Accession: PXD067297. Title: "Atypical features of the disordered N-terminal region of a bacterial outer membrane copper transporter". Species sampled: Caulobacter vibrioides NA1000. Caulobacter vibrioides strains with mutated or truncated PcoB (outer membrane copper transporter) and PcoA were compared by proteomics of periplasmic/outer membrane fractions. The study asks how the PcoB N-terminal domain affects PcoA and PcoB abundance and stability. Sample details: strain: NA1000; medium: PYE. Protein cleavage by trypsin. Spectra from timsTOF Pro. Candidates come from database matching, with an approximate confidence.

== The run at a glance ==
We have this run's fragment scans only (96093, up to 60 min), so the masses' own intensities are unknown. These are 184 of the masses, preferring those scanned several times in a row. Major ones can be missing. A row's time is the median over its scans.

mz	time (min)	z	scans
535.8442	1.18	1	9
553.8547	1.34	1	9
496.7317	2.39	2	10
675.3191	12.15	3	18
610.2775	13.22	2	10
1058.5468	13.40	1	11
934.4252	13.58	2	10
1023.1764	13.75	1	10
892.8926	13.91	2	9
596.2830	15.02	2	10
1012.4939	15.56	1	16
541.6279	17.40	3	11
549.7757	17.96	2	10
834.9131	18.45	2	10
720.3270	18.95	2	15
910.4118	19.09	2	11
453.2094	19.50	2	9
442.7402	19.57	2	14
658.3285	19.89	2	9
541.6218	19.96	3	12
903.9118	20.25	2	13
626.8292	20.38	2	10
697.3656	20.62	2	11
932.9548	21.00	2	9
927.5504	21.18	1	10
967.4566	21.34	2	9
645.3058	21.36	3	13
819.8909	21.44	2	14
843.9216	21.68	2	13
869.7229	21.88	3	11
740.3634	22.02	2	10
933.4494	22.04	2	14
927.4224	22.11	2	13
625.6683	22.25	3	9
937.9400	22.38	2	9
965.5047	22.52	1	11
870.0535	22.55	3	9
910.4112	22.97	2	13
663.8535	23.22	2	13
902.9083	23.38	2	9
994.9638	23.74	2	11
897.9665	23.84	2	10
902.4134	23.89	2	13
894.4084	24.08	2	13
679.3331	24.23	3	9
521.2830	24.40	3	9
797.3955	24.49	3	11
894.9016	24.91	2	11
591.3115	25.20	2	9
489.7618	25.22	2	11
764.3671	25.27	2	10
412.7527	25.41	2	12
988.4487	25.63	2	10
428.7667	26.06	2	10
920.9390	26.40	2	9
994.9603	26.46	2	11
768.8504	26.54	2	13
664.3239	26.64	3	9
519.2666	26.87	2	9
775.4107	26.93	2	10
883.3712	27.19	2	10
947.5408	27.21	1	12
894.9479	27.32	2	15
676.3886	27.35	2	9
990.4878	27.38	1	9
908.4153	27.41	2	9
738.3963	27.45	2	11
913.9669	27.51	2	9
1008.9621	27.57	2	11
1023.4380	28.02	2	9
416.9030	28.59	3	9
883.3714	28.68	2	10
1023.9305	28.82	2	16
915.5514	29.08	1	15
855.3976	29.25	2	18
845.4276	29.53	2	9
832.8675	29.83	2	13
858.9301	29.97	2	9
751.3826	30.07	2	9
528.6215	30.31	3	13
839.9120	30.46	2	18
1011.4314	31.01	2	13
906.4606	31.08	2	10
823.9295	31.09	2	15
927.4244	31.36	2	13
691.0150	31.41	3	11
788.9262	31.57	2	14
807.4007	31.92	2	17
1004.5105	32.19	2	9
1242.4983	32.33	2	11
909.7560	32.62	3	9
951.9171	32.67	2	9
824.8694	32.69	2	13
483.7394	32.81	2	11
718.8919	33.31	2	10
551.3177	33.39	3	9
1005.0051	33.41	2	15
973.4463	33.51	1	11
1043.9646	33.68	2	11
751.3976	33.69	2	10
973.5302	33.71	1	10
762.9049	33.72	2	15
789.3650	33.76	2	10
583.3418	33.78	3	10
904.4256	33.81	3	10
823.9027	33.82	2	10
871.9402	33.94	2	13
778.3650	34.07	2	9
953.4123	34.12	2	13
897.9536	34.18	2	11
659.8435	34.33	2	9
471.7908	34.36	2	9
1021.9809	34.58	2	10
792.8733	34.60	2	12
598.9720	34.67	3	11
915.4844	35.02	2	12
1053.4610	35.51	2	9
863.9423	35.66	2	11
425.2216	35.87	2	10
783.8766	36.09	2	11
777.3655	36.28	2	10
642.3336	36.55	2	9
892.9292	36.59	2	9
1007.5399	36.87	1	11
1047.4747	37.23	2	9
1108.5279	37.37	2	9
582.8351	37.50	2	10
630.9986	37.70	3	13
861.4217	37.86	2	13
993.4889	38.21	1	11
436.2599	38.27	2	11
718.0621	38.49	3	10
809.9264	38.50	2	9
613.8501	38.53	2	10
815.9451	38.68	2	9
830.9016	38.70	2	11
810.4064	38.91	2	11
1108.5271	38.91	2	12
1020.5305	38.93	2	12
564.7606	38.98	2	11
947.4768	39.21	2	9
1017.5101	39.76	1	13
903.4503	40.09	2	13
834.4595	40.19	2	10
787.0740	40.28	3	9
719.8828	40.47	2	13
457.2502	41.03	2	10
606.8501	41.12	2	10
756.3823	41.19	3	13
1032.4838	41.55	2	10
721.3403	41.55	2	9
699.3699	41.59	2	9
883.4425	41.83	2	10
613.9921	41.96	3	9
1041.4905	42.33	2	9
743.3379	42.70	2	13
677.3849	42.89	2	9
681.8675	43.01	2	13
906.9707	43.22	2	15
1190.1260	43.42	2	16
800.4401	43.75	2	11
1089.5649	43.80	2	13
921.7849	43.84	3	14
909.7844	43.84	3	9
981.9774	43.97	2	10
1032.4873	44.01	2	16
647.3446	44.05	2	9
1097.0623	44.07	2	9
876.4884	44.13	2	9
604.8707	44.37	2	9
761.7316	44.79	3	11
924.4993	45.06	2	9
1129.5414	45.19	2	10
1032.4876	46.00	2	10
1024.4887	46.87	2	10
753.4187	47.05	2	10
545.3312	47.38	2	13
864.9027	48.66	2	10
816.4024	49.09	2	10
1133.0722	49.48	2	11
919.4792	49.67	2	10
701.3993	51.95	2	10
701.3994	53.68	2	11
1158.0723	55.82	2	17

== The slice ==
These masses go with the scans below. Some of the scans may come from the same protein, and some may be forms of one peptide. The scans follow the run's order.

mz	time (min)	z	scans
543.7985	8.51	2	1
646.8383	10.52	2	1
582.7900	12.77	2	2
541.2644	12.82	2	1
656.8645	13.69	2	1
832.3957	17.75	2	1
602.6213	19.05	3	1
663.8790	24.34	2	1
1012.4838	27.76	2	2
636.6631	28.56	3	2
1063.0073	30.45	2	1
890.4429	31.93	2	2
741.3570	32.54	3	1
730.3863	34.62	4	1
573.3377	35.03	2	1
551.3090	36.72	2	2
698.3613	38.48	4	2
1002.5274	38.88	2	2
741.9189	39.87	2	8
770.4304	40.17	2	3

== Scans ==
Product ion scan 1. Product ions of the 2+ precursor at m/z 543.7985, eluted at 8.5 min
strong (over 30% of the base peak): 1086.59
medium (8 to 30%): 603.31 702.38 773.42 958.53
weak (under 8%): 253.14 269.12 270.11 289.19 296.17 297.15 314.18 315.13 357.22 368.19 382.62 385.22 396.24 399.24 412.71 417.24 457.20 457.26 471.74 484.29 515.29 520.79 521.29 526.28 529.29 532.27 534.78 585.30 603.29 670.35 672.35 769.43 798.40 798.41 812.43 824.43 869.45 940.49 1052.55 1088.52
Ions assigned: {"289.19": "y_3+", "296.17": "b_3-H2O+", "297.15": "b_3-NH3+", "314.18": "b_3+", "368.19": "b_4-NH3+", "385.22": "b_4+", "399.24": "y_4-H2O+", "417.24": "y_4+", "484.29": "b_5+", "515.29": "y_10++", "532.27": "y_5+", "534.78": "precursor-H2O++", "585.30": "y_6-H2O+", "603.31": "y_6+", "670.35": "b_7+", "702.38": "y_7+", "773.42": "y_8+", "798.41": "b_8+", "869.45": "b_9+", "940.49": "b_10+", "958.53": "y_9+", "1086.59": "precursor+"}
First choice: GAK[Carbamidomethyl]AVADQAAK
Probability: 90%
From: Electron transfer flavoprotein subunit alpha (CCNA_00763, A0A0H3C7R1)

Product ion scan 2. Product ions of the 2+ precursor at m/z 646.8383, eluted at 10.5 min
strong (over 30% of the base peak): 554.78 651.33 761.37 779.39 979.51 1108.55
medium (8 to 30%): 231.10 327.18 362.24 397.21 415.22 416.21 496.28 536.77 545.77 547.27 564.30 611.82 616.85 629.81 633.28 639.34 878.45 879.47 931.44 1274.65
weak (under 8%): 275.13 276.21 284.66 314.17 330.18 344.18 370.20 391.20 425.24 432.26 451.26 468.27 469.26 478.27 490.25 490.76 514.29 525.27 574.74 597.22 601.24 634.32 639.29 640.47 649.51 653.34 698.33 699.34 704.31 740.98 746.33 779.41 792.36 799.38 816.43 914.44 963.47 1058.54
Ions assigned: {"231.10": "int(ET)", "314.17": "b_3+", "344.18": "int(LET)", "362.24": "y_3+", "397.21": "b_4-H2O+", "415.22": "b_4+", "416.21": "int(TVQS)", "490.25": "y_9++", "496.28": "b_5-H2O+", "514.29": "b_5+", "545.77": "y_10-H2O++", "547.27": "y_5-NH3+", "554.78": "y_10++", "564.30": "y_5+", "651.33": "y_6+", "761.37": "y_7-H2O+", "779.39": "y_7+", "799.38": "b_8-NH3+", "878.45": "y_8+", "931.44": "b_9+", "979.51": "y_9+", "1108.55": "y_10+"}
First choice: ALETVQSSDSKK
Probability: 99%
From: Electron transfer flavoprotein subunit alpha (CCNA_00763, A0A0H3C7R1)

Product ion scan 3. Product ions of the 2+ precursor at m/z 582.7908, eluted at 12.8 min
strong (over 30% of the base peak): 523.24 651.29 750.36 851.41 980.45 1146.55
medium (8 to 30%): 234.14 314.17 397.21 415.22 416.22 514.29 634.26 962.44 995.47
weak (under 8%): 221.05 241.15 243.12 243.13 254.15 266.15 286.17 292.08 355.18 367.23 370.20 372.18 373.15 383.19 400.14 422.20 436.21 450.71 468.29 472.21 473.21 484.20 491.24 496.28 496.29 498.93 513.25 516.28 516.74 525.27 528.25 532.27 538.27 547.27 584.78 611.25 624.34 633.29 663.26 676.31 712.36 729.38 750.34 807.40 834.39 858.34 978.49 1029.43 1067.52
Compared with scan 2, the neutral mass is about 128.10 Da lighter. Recurring here: that scan's b_3+, b_4+ and b_5+. Moved by the same mass: scan 2's y_3+ to 234.14 (y_2+ here), y_5+ to 436.21 (y_4+ here), y_6+ to 523.24 (y_5+ here), y_7+ to 651.29 (y_6+ here), y_8+ to 750.36 (y_7+ here).
Ions assigned: {"234.14": "y_2+", "286.17": "a_3+", "314.17": "b_3+", "397.21": "b_4-H2O+", "415.22": "b_4+", "436.21": "y_4+", "496.28": "b_5-H2O+", "514.29": "b_5+", "523.24": "y_5+", "538.27": "y_10-H2O++", "547.27": "y_10++", "624.34": "b_6-H2O+", "633.29": "y_6-H2O+", "634.26": "y_6-NH3+", "651.29": "y_6+", "729.38": "b_7+", "750.36": "y_7+", "834.39": "y_8-NH3+", "851.41": "y_8+", "962.44": "y_9-H2O+", "980.45": "y_9+"}
First choice: ALETVQSSDSK
Probability: 99%
From: Electron transfer flavoprotein subunit alpha (CCNA_00763, A0A0H3C7R1)

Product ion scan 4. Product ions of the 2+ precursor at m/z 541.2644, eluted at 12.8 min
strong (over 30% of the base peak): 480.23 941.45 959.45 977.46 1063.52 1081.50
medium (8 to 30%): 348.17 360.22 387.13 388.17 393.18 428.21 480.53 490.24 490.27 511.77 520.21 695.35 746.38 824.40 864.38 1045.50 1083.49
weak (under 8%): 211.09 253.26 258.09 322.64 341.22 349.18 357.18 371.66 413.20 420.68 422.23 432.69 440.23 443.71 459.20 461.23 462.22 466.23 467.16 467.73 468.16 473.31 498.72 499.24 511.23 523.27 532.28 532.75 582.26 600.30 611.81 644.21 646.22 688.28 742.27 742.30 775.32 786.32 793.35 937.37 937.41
Ions assigned: {"360.22": "y_4+", "388.17": "b_7-H2O++", "432.69": "b_8++", "440.23": "y_8++", "459.20": "b_9-H2O++", "473.31": "y_5+", "532.75": "precursor-NH3++", "775.32": "b_7-H2O+", "793.35": "b_7+", "864.38": "b_8+", "977.46": "y_9-NH3+"}
First choice: SDRPELAAAK and an aluminium ion in place of three protons (+23.958 Da), position not fixed by the fragments
Probability: 40%
From: Electron transfer flavoprotein subunit alpha (CCNA_00763, A0A0H3C7R1), if the peptide is right

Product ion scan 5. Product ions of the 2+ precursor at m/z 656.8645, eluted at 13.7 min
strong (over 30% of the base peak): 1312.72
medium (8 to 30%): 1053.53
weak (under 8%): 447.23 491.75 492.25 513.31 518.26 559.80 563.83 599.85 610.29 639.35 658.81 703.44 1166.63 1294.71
Ions assigned: {"447.23": "b_8-H2O++", "491.75": "b_9++", "513.31": "y_9++", "518.26": "b_10-H2O++", "563.83": "y_10++", "610.29": "b_5+", "703.44": "y_7+", "1053.53": "b_10+", "1166.63": "b_11+", "1312.72": "precursor+"}
First choice: DATHK[Carbamidomethyl]TVTAALK
Probability: 40%
Competing matches: DATH[Carbamidomethyl]KTVTAALK (confidence 35%)
Too few site-determining ions to place the modification firmly.
From: Electron transfer flavoprotein subunit alpha (CCNA_00763, A0A0H3C7R1), if the peptide is right

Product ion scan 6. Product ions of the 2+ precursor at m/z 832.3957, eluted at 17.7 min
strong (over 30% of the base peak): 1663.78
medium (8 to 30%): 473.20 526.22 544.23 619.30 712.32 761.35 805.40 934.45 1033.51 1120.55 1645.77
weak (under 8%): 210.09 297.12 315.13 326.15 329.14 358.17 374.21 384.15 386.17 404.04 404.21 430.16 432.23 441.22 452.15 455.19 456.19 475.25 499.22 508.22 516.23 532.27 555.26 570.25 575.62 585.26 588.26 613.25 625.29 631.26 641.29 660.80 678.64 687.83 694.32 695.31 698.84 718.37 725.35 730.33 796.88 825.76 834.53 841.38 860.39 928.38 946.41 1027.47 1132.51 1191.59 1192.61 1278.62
Ions assigned: {"315.13": "int(AEGG)", "329.14": "b_4+", "358.17": "a_5+", "386.17": "b_5+", "404.21": "y_4+", "455.19": "b_6-H2O+", "473.20": "b_6+", "475.25": "y_5+", "526.22": "b_7-H2O+", "532.27": "y_6+", "544.23": "b_7+", "613.25": "b_8-H2O+", "619.30": "y_7+", "631.26": "b_8+", "687.83": "y_16-H2O++", "712.32": "b_9-H2O+", "718.37": "y_8+", "730.33": "b_9+", "761.35": "y_17++", "796.88": "y_18++", "805.40": "y_9+", "841.38": "b_10-H2O+", "934.45": "y_10+", "946.41": "b_11+", "1027.47": "b_12-H2O+", "1033.51": "y_11+", "1120.55": "y_12+", "1132.51": "b_13+", "1191.59": "y_13+", "1278.62": "y_14+", "1663.78": "precursor+"}
First choice: AAEGGSASVESVSGADAAK
Probability: 99%
From: Electron transfer flavoprotein subunit alpha (CCNA_00763, A0A0H3C7R1)

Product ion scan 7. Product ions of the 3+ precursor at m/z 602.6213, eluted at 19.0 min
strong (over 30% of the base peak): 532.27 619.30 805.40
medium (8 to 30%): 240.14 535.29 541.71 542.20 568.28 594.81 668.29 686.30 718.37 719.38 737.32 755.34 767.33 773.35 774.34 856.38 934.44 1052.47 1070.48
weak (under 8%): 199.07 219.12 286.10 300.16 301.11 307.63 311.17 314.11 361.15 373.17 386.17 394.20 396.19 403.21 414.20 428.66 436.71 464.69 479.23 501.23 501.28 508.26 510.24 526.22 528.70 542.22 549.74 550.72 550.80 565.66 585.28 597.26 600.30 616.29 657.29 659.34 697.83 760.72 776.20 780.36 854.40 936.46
Relative to scan 6, this peptide measures about 142.07 Da heavier. Recurring here: that scan's y_6+, y_7+, y_8+, y_9+ and y_10+. Moved by the same mass: scan 6's b_7+ to 686.30 (b_9+ here).
Ions assigned: {"394.20": "y_9-H2O++", "396.19": "b_5-H2O+", "403.21": "y_9++", "414.20": "b_5+", "508.26": "y_11-H2O++", "532.27": "y_6+", "597.26": "b_8-H2O+", "619.30": "y_7+", "668.29": "b_9-H2O+", "686.30": "b_9+", "718.37": "y_8+", "755.34": "b_10-H2O+", "773.35": "b_10+", "805.40": "y_9+", "854.40": "b_11-H2O+", "934.44": "y_10+", "1070.48": "b_13-H2O+"}
First choice: AAAAEGGSASVESVSGADAAK
Probability: 90%
From: Electron transfer flavoprotein subunit alpha (CCNA_00763, A0A0H3C7R1)

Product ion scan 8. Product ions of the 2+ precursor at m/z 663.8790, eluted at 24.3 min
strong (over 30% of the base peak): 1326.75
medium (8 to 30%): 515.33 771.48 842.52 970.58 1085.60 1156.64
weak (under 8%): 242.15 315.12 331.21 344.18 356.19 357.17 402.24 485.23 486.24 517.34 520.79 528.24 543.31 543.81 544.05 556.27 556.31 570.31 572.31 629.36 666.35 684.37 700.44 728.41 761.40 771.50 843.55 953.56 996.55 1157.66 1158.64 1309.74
Ions assigned: {"242.15": "b_3+", "331.21": "y_3+", "357.17": "b_4+", "402.24": "y_4+", "485.23": "b_5+", "515.33": "y_5+", "543.31": "y_10++", "556.27": "b_6+", "570.31": "y_11-NH3++", "700.44": "y_6+", "771.48": "y_7+", "842.52": "y_8+", "953.56": "y_9-NH3+", "970.58": "y_9+", "996.55": "b_10+", "1085.60": "y_10+", "1156.64": "y_11+", "1326.75": "precursor+"}
First choice: AVADQAAK[Carbamidomethyl]IAGVR
Probability: 90%
From: Electron transfer flavoprotein subunit alpha (CCNA_00763, A0A0H3C7R1)

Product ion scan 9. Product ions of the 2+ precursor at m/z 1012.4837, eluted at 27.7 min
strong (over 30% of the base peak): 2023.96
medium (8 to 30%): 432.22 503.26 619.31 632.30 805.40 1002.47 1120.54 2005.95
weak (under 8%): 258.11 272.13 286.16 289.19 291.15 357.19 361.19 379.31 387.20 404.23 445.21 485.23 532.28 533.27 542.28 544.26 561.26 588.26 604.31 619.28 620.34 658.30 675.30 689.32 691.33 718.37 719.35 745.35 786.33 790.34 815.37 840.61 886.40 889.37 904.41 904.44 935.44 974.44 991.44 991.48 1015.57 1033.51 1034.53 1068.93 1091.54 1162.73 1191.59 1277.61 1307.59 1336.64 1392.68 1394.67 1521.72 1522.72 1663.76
Compared with scan 7, this peptide measures about 218.11 Da heavier. Recurring here: that scan's y_6+, y_7+, y_8+ and y_9+. Shifted by that mass: scan 7's b_5+ to 632.30 (b_7+ here), b_9+ to 904.41 (b_11+ here), b_10+ to 991.44 (b_12+ here).
Ions assigned: {"258.11": "int(AEG)", "272.13": "int(AAE)", "289.19": "y_3+", "361.19": "b_4+", "404.23": "a_5+", "432.22": "b_5+", "503.26": "b_6+", "532.28": "y_6+", "604.31": "a_7+", "619.31": "y_7+", "632.30": "b_7+", "689.32": "b_8+", "718.37": "y_8+", "805.40": "y_9+", "815.37": "b_10-H2O+", "886.40": "b_11-H2O+", "904.41": "b_11+", "991.44": "b_12+", "1033.51": "y_11+", "1120.54": "y_12+", "1191.59": "y_13+", "1392.68": "y_16+", "1521.72": "y_17+", "1663.76": "y_19+", "2023.96": "precursor+"}
First choice: AFAAAAEGGSASVESVSGADAAK
Probability: 99%
From: Electron transfer flavoprotein subunit alpha (CCNA_00763, A0A0H3C7R1)

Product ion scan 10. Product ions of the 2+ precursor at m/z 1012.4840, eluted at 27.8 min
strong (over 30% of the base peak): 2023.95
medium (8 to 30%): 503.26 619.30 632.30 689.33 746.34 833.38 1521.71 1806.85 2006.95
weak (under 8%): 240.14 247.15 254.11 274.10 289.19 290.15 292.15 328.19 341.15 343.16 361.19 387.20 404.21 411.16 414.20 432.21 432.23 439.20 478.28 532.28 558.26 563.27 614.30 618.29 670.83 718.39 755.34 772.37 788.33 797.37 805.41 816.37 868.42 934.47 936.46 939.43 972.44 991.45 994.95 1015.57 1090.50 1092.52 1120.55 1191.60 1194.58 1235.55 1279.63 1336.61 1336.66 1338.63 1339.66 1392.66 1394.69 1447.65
Same precursor as scan 9 and at about the same time. The peaks in common include scan 9's y_3+, y_6+, y_7+, y_9+, y_12+, y_13+, y_16+ and y_17+.
Ions assigned: {"289.19": "y_3+", "290.15": "b_3+", "343.16": "int(AAAE)", "361.19": "b_4+", "404.21": "y_4+", "432.23": "b_5+", "503.26": "b_6+", "532.28": "y_6+", "614.30": "b_7-H2O+", "619.30": "y_7+", "632.30": "b_7+", "689.33": "b_8+", "746.34": "b_9+", "805.41": "y_9+", "833.38": "b_10+", "934.47": "y_10+", "991.45": "b_12+", "1090.50": "b_13+", "1120.55": "y_12+", "1191.60": "y_13+", "1392.66": "y_16+", "1521.71": "y_17+", "1806.85": "b_21+", "2023.95": "precursor+"}
First choice: AFAAAAEGGSASVESVSGADAAK
Probability: 99%
From: Electron transfer flavoprotein subunit alpha (CCNA_00763, A0A0H3C7R1)

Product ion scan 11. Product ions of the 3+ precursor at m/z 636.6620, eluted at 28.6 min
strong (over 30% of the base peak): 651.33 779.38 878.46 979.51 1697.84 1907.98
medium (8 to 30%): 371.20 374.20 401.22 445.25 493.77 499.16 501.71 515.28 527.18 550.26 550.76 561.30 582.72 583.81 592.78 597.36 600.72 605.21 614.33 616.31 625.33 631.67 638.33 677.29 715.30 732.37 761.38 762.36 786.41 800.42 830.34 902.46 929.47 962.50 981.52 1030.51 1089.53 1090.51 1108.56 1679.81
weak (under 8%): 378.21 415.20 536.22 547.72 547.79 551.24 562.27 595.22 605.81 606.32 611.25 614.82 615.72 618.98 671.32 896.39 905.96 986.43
Against scan 2, the neutral mass is about 615.30 Da heavier. The peaks in common include scan 2's y_6+, y_7+, y_8+, y_9+ and y_10+. Moved by the same mass: that scan's b_3+ to 929.47 (b_9+ here), b_4+ to 1030.51 (b_10+ here).
Ions assigned: {"374.20": "b_3+", "445.25": "b_4+", "616.31": "b_6+", "638.33": "y_12-NH3++", "651.33": "y_6+", "732.37": "y_14++", "761.38": "y_7-H2O+", "762.36": "y_7-NH3+", "779.38": "y_7+", "800.42": "b_8+", "878.46": "y_8+", "905.96": "y_17++", "929.47": "b_9+", "979.51": "y_9+", "1030.51": "b_10+", "1108.56": "y_10+", "1679.81": "y_16-H2O+", "1697.84": "y_16+", "1907.98": "precursor+"}
First choice: PIYAGNALETVQSSDSKK
Probability: 99%
From: Electron transfer flavoprotein subunit alpha (CCNA_00763, A0A0H3C7R1)

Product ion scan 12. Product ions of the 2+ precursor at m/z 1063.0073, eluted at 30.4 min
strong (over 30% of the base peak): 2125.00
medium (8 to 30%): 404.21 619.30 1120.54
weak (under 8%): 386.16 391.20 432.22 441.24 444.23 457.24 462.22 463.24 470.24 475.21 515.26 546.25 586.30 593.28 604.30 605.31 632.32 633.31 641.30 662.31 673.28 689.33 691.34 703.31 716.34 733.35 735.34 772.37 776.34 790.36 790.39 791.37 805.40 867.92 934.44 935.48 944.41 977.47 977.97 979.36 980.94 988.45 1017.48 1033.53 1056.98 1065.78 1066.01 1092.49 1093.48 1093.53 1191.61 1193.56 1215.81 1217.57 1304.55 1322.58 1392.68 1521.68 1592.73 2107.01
Relative to scan 10, the neutral mass is about 101.05 Da heavier. Recurring here: that scan's y_4+, y_7+, y_9+, y_12+, y_16+ and y_17+. Moved by the same mass: that scan's b_3+ to 391.20 (b_4+ here), b_6+ to 604.30 (b_7+ here), b_7+ to 733.35 (b_8+ here), b_8+ to 790.36 (b_9+ here), b_10+ to 934.44 (b_11+ here).
Ions assigned: {"391.20": "b_4+", "404.21": "y_4+", "444.23": "b_5-H2O+", "457.24": "y_5-H2O+", "515.26": "b_6-H2O+", "586.30": "b_7-H2O+", "604.30": "b_7+", "619.30": "y_7+", "733.35": "b_8+", "772.37": "b_9-H2O+", "790.36": "b_9+", "805.40": "y_9+", "867.92": "y_20++", "934.44": "b_11+", "1033.53": "y_11+", "1092.49": "b_13+", "1120.54": "y_12+", "1392.68": "y_16+", "1521.68": "y_17+", "1592.73": "y_18+", "2125.00": "precursor+"}
First choice: TAFAAAAEGGSASVESVSGADAAK
Probability: 90%
From: Electron transfer flavoprotein subunit alpha (CCNA_00763, A0A0H3C7R1)

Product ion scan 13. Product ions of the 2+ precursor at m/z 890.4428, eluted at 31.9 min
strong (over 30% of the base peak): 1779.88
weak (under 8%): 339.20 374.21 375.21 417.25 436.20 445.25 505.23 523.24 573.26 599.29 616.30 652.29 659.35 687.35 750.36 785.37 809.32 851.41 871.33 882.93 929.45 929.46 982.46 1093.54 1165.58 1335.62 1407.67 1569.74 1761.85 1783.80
Relative to scan 11, the neutral mass is about 128.09 Da lighter. Recurring here: that scan's b_3+, b_4+, b_6+ and b_9+. Shifted by that mass: that scan's y_6+ to 523.24 (y_5+ here), y_8+ to 750.36 (y_7+ here), y_9+ to 851.41 (y_8+ here), y_16+ to 1569.74 (y_15+ here).
Ions assigned: {"374.21": "b_3+", "417.25": "a_4+", "436.20": "y_4+", "445.25": "b_4+", "505.23": "y_5-H2O+", "523.24": "y_5+", "599.29": "b_6-NH3+", "616.30": "b_6+", "659.35": "a_7+", "687.35": "b_7+", "750.36": "y_7+", "785.37": "y_15++", "851.41": "y_8+", "929.46": "b_9+", "1093.54": "y_10+", "1569.74": "y_15+", "1779.88": "precursor+"}
First choice: PIYAGNALETVQSSDSK
Probability: 99%
From: Electron transfer flavoprotein subunit alpha (CCNA_00763, A0A0H3C7R1)

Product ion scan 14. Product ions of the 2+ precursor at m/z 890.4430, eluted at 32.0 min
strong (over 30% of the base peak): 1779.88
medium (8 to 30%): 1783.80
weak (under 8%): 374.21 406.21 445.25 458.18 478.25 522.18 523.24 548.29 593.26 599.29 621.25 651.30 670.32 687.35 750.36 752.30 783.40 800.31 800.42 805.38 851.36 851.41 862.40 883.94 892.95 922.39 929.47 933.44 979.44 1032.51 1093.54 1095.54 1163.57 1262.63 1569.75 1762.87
The same precursor as scan 13 and at about the same time. Recurring here: that scan's b_4+, b_7+, b_9+, y_5+, y_7+, y_8+, y_10+ and y_15+.
Ions assigned: {"374.21": "b_3+", "445.25": "b_4+", "523.24": "y_5+", "599.29": "b_6-NH3+", "651.30": "y_6+", "670.32": "b_7-NH3+", "687.35": "b_7+", "750.36": "y_7+", "783.40": "b_8-NH3+", "800.42": "b_8+", "851.41": "y_8+", "929.47": "b_9+", "1093.54": "y_10+", "1569.75": "y_15+", "1779.88": "precursor+"}
First choice: PIYAGNALETVQSSDSK
Probability: 99%
From: Electron transfer flavoprotein subunit alpha (CCNA_00763, A0A0H3C7R1)

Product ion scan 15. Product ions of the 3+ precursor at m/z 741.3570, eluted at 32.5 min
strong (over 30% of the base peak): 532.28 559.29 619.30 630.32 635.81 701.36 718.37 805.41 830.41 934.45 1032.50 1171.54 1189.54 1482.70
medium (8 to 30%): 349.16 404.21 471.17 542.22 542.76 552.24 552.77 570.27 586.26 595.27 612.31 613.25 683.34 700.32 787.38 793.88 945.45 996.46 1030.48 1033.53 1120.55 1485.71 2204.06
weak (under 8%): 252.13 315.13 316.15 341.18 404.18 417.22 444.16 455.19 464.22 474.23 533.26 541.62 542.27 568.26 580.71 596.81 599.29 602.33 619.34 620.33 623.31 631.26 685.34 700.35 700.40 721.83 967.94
Compared with scan 12, this peptide measures about 97.05 Da heavier. The peaks in common include scan 12's y_4+, y_7+, y_9+, y_11+ and y_12+. Moved by the same mass: that scan's b_7+ to 701.36 (b_8+ here), b_8+ to 830.41 (b_9+ here), b_13+ to 1189.54 (b_14+ here).
Ions assigned: {"316.15": "int(SVE)", "404.21": "y_4+", "417.22": "b_4+", "532.28": "y_6+", "559.29": "b_6+", "612.31": "b_7-H2O+", "619.30": "y_7+", "630.32": "b_7+", "683.34": "b_8-H2O+", "701.36": "b_8+", "718.37": "y_8+", "787.38": "y_9-H2O+", "805.41": "y_9+", "830.41": "b_9+", "934.45": "y_10+", "1033.53": "y_11+", "1120.55": "y_12+", "1171.54": "b_14-H2O+", "1189.54": "b_14+"}
First choice: PTAFAAAAEGGSASVESVSGADAAK
Probability: 99%
From: Electron transfer flavoprotein subunit alpha (CCNA_00763, A0A0H3C7R1)

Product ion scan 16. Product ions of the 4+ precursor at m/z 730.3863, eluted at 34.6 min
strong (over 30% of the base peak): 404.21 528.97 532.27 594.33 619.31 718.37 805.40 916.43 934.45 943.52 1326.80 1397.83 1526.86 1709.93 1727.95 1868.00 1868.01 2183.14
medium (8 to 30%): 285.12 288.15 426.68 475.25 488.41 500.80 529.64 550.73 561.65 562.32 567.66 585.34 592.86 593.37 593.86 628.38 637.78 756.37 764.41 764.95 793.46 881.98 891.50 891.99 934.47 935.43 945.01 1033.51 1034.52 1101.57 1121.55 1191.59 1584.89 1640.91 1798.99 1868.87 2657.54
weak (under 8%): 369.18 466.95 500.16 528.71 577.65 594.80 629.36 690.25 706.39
Compared with scan 15, this peptide measures about 696.47 Da heavier. Recurring here: scan 15's y_4+, y_6+, y_7+, y_8+, y_9+, y_10+ and y_11+. Shifted by that mass: scan 15's b_7+ to 1326.80 (b_13+ here), b_8+ to 1397.83 (b_14+ here), b_9+ to 1526.86 (b_15+ here).
Ions assigned: {"404.21": "y_4+", "475.25": "y_5+", "532.27": "y_6+", "592.86": "b_11++", "619.31": "y_7+", "628.38": "b_12++", "718.37": "y_8+", "805.40": "y_9+", "916.43": "y_10-H2O+", "934.45": "y_10+", "943.52": "b_20++", "1033.51": "y_11+", "1191.59": "y_13+", "1326.80": "b_13+", "1397.83": "b_14+", "1526.86": "b_15+", "1640.91": "b_17+", "1709.93": "b_18-H2O+", "1727.95": "b_18+", "1798.99": "b_19+", "1868.00": "b_20-H2O+", "2183.14": "b_23-H2O+"}
First choice: KVITVRPTAFAAAAEGGSASVESVSGADAAK
Probability: 99%
From: Electron transfer flavoprotein subunit alpha (CCNA_00763, A0A0H3C7R1)

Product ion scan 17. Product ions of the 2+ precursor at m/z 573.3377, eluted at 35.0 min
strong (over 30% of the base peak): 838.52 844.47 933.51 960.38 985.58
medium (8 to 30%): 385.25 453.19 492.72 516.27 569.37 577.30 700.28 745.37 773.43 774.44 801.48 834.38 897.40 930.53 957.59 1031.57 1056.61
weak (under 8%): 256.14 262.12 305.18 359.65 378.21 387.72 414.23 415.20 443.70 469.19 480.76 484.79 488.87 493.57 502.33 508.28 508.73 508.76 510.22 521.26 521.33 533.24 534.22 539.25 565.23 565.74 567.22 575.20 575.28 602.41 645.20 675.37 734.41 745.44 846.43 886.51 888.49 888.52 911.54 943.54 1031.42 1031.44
Ions assigned: {"484.79": "b_9-NH3++", "569.37": "b_5+", "577.30": "y_6+", "838.52": "b_8+", "933.51": "y_9+", "957.59": "a_9+", "985.58": "b_9+", "1056.61": "b_10+"}
First choice: VITVRPTAFAA
Probability: 98%
From: Electron transfer flavoprotein subunit alpha (CCNA_00763, A0A0H3C7R1)

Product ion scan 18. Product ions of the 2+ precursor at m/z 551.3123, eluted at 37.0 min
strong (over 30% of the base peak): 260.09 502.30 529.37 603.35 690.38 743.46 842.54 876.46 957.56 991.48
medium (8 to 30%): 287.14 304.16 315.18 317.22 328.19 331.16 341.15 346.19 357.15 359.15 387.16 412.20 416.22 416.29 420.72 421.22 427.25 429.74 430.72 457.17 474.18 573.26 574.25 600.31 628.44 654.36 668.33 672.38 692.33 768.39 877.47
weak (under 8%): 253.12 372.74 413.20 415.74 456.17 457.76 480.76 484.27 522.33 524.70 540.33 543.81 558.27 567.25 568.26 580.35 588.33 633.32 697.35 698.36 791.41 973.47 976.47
Ions assigned: {"260.09": "b_3+", "317.22": "y_3+", "328.19": "int(DVL)", "331.16": "a_4+", "341.15": "b_4-H2O+", "359.15": "b_4+", "416.29": "y_4+", "427.25": "int(VDVL)", "456.17": "b_5-H2O+", "474.18": "b_5+", "529.37": "y_5+", "573.26": "b_6+", "628.44": "y_6+", "668.33": "b_7-H2O+", "743.46": "y_7+", "842.54": "y_8+", "957.56": "y_9+"}
First choice: SGDVDVLVLGK
Probability: 99%
From: Electron transfer flavoprotein subunit alpha (CCNA_00763, A0A0H3C7R1)

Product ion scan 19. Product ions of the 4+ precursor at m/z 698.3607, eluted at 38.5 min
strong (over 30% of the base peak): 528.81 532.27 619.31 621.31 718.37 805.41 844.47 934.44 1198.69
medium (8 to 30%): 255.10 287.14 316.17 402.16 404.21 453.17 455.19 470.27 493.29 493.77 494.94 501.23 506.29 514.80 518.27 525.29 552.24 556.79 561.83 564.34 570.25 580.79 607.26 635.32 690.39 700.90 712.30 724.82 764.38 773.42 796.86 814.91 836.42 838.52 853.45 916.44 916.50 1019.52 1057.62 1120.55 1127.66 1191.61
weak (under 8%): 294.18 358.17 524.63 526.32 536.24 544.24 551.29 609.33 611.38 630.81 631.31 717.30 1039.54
Relative to scan 16, the neutral mass is about 128.10 Da lighter. Recurring here: scan 16's y_4+, y_6+, y_7+, y_8+, y_9+ and y_10+. Moved by the same mass, divided by the ion's charge: scan 16's b_11++ to 528.81 (b_10++ here), b_12++ to 564.34 (b_11++ here), b_13+ to 1198.69 (b_12+ here).
Ions assigned: {"404.21": "y_4+", "493.29": "b_9++", "528.81": "b_10++", "532.27": "y_6+", "564.34": "b_11++", "619.31": "y_7+", "630.81": "y_14-H2O++", "631.31": "y_14-NH3++", "718.37": "y_8+", "796.86": "y_18++", "805.41": "y_9+", "838.52": "b_8+", "916.44": "y_10-H2O+", "934.44": "y_10+", "1120.55": "y_12+", "1127.66": "b_11+", "1198.69": "b_12+"}
First choice: VITVRPTAFAAAAEGGSASVESVSGADAAK
Probability: 90%
From: Electron transfer flavoprotein subunit alpha (CCNA_00763, A0A0H3C7R1)

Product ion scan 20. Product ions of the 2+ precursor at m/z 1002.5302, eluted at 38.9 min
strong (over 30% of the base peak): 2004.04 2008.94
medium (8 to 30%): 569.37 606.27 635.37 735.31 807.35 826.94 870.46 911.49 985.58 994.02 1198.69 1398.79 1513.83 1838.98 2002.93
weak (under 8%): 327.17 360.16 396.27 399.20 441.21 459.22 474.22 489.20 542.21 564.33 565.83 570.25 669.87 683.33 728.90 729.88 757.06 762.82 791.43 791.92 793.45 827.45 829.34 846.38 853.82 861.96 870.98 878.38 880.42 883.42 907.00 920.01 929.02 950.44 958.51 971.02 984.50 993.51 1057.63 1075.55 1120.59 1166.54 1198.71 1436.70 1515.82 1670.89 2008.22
Ions assigned: {"474.22": "y_5-H2O+", "564.33": "b_11++", "569.37": "b_5+", "606.27": "y_7+", "635.37": "b_13++", "735.31": "y_8+", "826.94": "b_18-H2O++", "870.46": "b_19-H2O++", "985.58": "b_9+", "993.51": "precursor-H2O++", "1166.54": "y_13+", "1198.69": "b_12+", "1670.89": "b_18+", "1838.98": "b_20-H2O+", "2004.04": "precursor+"}
First choice: VITVRPTAFAAAAEGGSASVE
Probability: 90%
From: Electron transfer flavoprotein subunit alpha (CCNA_00763, A0A0H3C7R1)

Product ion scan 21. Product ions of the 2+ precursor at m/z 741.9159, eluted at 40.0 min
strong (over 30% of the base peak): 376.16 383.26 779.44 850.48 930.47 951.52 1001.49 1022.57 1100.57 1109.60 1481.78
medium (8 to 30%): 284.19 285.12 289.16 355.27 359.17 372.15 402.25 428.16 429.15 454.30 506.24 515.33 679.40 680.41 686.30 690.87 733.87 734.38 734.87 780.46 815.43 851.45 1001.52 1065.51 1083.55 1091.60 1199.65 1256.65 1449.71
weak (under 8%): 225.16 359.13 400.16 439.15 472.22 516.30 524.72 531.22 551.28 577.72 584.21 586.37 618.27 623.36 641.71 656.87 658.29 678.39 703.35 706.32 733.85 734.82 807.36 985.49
Ions assigned: {"284.19": "b_3+", "355.27": "a_4+", "383.26": "b_4+", "586.37": "y_5+", "656.87": "y_12++", "815.43": "y_7+", "930.47": "y_8+", "1001.49": "y_9+", "1065.51": "b_11-NH3+", "1083.55": "y_10-NH3+", "1100.57": "y_10+", "1199.65": "y_11+"}
First choice: AVLVVADNDNALLR
Probability: 98%
From: Electron transfer flavoprotein subunit alpha (CCNA_00763, A0A0H3C7R1)
Likely co-fragmented peptide: NNFSATATYLLNR (2+), giving y_2+ 289.16, b_3+ 376.16, y_3+ 402.25, y_4+ 515.33, y_5+ 678.39, b_7+ 706.32, y_6+ 779.44, b_8+ 807.36, y_7+ 850.48, y_8+ 951.52, y_9+ 1022.57, y_10+ 1109.60

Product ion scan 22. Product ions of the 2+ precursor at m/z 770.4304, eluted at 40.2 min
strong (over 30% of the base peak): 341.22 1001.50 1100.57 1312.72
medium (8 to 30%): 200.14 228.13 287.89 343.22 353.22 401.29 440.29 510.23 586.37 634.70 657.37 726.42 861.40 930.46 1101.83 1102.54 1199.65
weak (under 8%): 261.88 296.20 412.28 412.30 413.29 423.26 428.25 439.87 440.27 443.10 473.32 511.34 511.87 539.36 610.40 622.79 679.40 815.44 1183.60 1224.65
Compared with scan 21, this peptide measures about 57.03 Da heavier. Recurring here: that scan's y_5+, y_7+, y_8+, y_9+, y_10+ and y_11+. Moved by the same mass: scan 21's b_3+ to 341.22, b_4+ to 440.29.
Ions assigned: {"200.14": "a_2+", "228.13": "b_2+", "341.22": "b_3+", "401.29": "y_3+", "440.29": "b_4+", "539.36": "b_5+", "586.37": "y_5+", "610.40": "b_6+", "815.44": "y_7+", "930.46": "y_8+", "1001.50": "y_9+", "1100.57": "y_10+", "1199.65": "y_11+", "1312.72": "y_12+"}
First choice: [Carbamidomethyl]-AVLVVADNDNALLR
Probability: 70%
From: Electron transfer flavoprotein subunit alpha (CCNA_00763, A0A0H3C7R1), if the peptide is right

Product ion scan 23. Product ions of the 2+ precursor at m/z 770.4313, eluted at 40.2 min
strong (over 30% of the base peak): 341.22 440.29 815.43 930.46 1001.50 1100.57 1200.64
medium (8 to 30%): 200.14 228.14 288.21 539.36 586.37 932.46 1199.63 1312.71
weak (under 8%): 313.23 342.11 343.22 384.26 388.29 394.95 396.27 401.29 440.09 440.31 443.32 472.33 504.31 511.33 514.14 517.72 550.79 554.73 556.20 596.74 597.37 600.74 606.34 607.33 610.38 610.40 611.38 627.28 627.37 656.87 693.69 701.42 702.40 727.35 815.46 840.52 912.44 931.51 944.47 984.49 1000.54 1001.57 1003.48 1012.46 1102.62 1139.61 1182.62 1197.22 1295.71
Against scan 21, this peptide measures about 57.03 Da heavier. The peaks in common include scan 21's y_5+, y_7+, y_8+, y_9+, y_10+, y_11+ and y_12++. Shifted by that mass: that scan's b_3+ to 341.22, b_4+ to 440.29.
Ions assigned: {"200.14": "a_2+", "228.14": "b_2+", "288.21": "y_2+", "341.22": "b_3+", "384.26": "y_3-NH3+", "401.29": "y_3+", "440.29": "b_4+", "472.33": "y_4+", "539.36": "b_5+", "550.79": "y_10++", "586.37": "y_5+", "610.40": "b_6+", "656.87": "y_12++", "815.43": "y_7+", "912.44": "y_8-H2O+", "930.46": "y_8+", "1001.50": "y_9+", "1100.57": "y_10+", "1182.62": "y_11-NH3+", "1199.63": "y_11+", "1295.71": "y_12-NH3+", "1312.71": "y_12+"}
First choice: [Carbamidomethyl]-AVLVVADNDNALLR
Probability: 75%
From: Electron transfer flavoprotein subunit alpha (CCNA_00763, A0A0H3C7R1), if the peptide is right

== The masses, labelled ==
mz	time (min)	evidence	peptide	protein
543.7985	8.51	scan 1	GAK[Carbamidomethyl]AVADQAAK	Electron transfer flavoprotein subunit alpha (A0A0H3C7R1)
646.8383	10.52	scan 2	ALETVQSSDSKK	Electron transfer flavoprotein subunit alpha (A0A0H3C7R1)
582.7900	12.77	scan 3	ALETVQSSDSK	Electron transfer flavoprotein subunit alpha (A0A0H3C7R1)
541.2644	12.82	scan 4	SDRPELAAAK with an aluminium ion in place of three protons (+23.958 Da) (unlocalised) (only a guess)	Electron transfer flavoprotein subunit alpha (A0A0H3C7R1), if the peptide is right
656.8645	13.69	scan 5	DATHK[Carbamidomethyl]TVTAALK (only a guess)	Electron transfer flavoprotein subunit alpha (A0A0H3C7R1), if the peptide is right
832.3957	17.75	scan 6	AAEGGSASVESVSGADAAK	Electron transfer flavoprotein subunit alpha (A0A0H3C7R1)
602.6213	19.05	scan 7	AAAAEGGSASVESVSGADAAK	Electron transfer flavoprotein subunit alpha (A0A0H3C7R1)
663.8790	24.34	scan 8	AVADQAAK[Carbamidomethyl]IAGVR	Electron transfer flavoprotein subunit alpha (A0A0H3C7R1)
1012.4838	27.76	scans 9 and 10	AFAAAAEGGSASVESVSGADAAK	Electron transfer flavoprotein subunit alpha (A0A0H3C7R1)
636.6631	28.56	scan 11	PIYAGNALETVQSSDSKK	Electron transfer flavoprotein subunit alpha (A0A0H3C7R1)
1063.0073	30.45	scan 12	TAFAAAAEGGSASVESVSGADAAK	Electron transfer flavoprotein subunit alpha (A0A0H3C7R1)
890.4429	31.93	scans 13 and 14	PIYAGNALETVQSSDSK	Electron transfer flavoprotein subunit alpha (A0A0H3C7R1)
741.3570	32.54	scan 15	PTAFAAAAEGGSASVESVSGADAAK	Electron transfer flavoprotein subunit alpha (A0A0H3C7R1)
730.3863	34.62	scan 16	KVITVRPTAFAAAAEGGSASVESVSGADAAK	Electron transfer flavoprotein subunit alpha (A0A0H3C7R1)
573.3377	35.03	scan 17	VITVRPTAFAA	Electron transfer flavoprotein subunit alpha (A0A0H3C7R1)
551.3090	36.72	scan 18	SGDVDVLVLGK	Electron transfer flavoprotein subunit alpha (A0A0H3C7R1)
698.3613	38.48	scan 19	VITVRPTAFAAAAEGGSASVESVSGADAAK	Electron transfer flavoprotein subunit alpha (A0A0H3C7R1)
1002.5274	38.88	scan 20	VITVRPTAFAAAAEGGSASVE	Electron transfer flavoprotein subunit alpha (A0A0H3C7R1)
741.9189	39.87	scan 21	AVLVVADNDNALLR	Electron transfer flavoprotein subunit alpha (A0A0H3C7R1)
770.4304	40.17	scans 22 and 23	[Carbamidomethyl]-AVLVVADNDNALLR (uncertain)	Electron transfer flavoprotein subunit alpha (A0A0H3C7R1), if the peptide is right

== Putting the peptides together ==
- Scans 1, 2, 3, 6, 7, 8, 9, 10, 11, 12, 13, 14, 15, 16, 17, 18, 19, 20 and 21: 17 peptides of Electron transfer flavoprotein subunit alpha (CCNA_00763, A0A0H3C7R1). These scans cover residues 2-15, 29-55 and 126-173 of its 313 residues. Scans 4, 5, 22 and 23 may belong here too.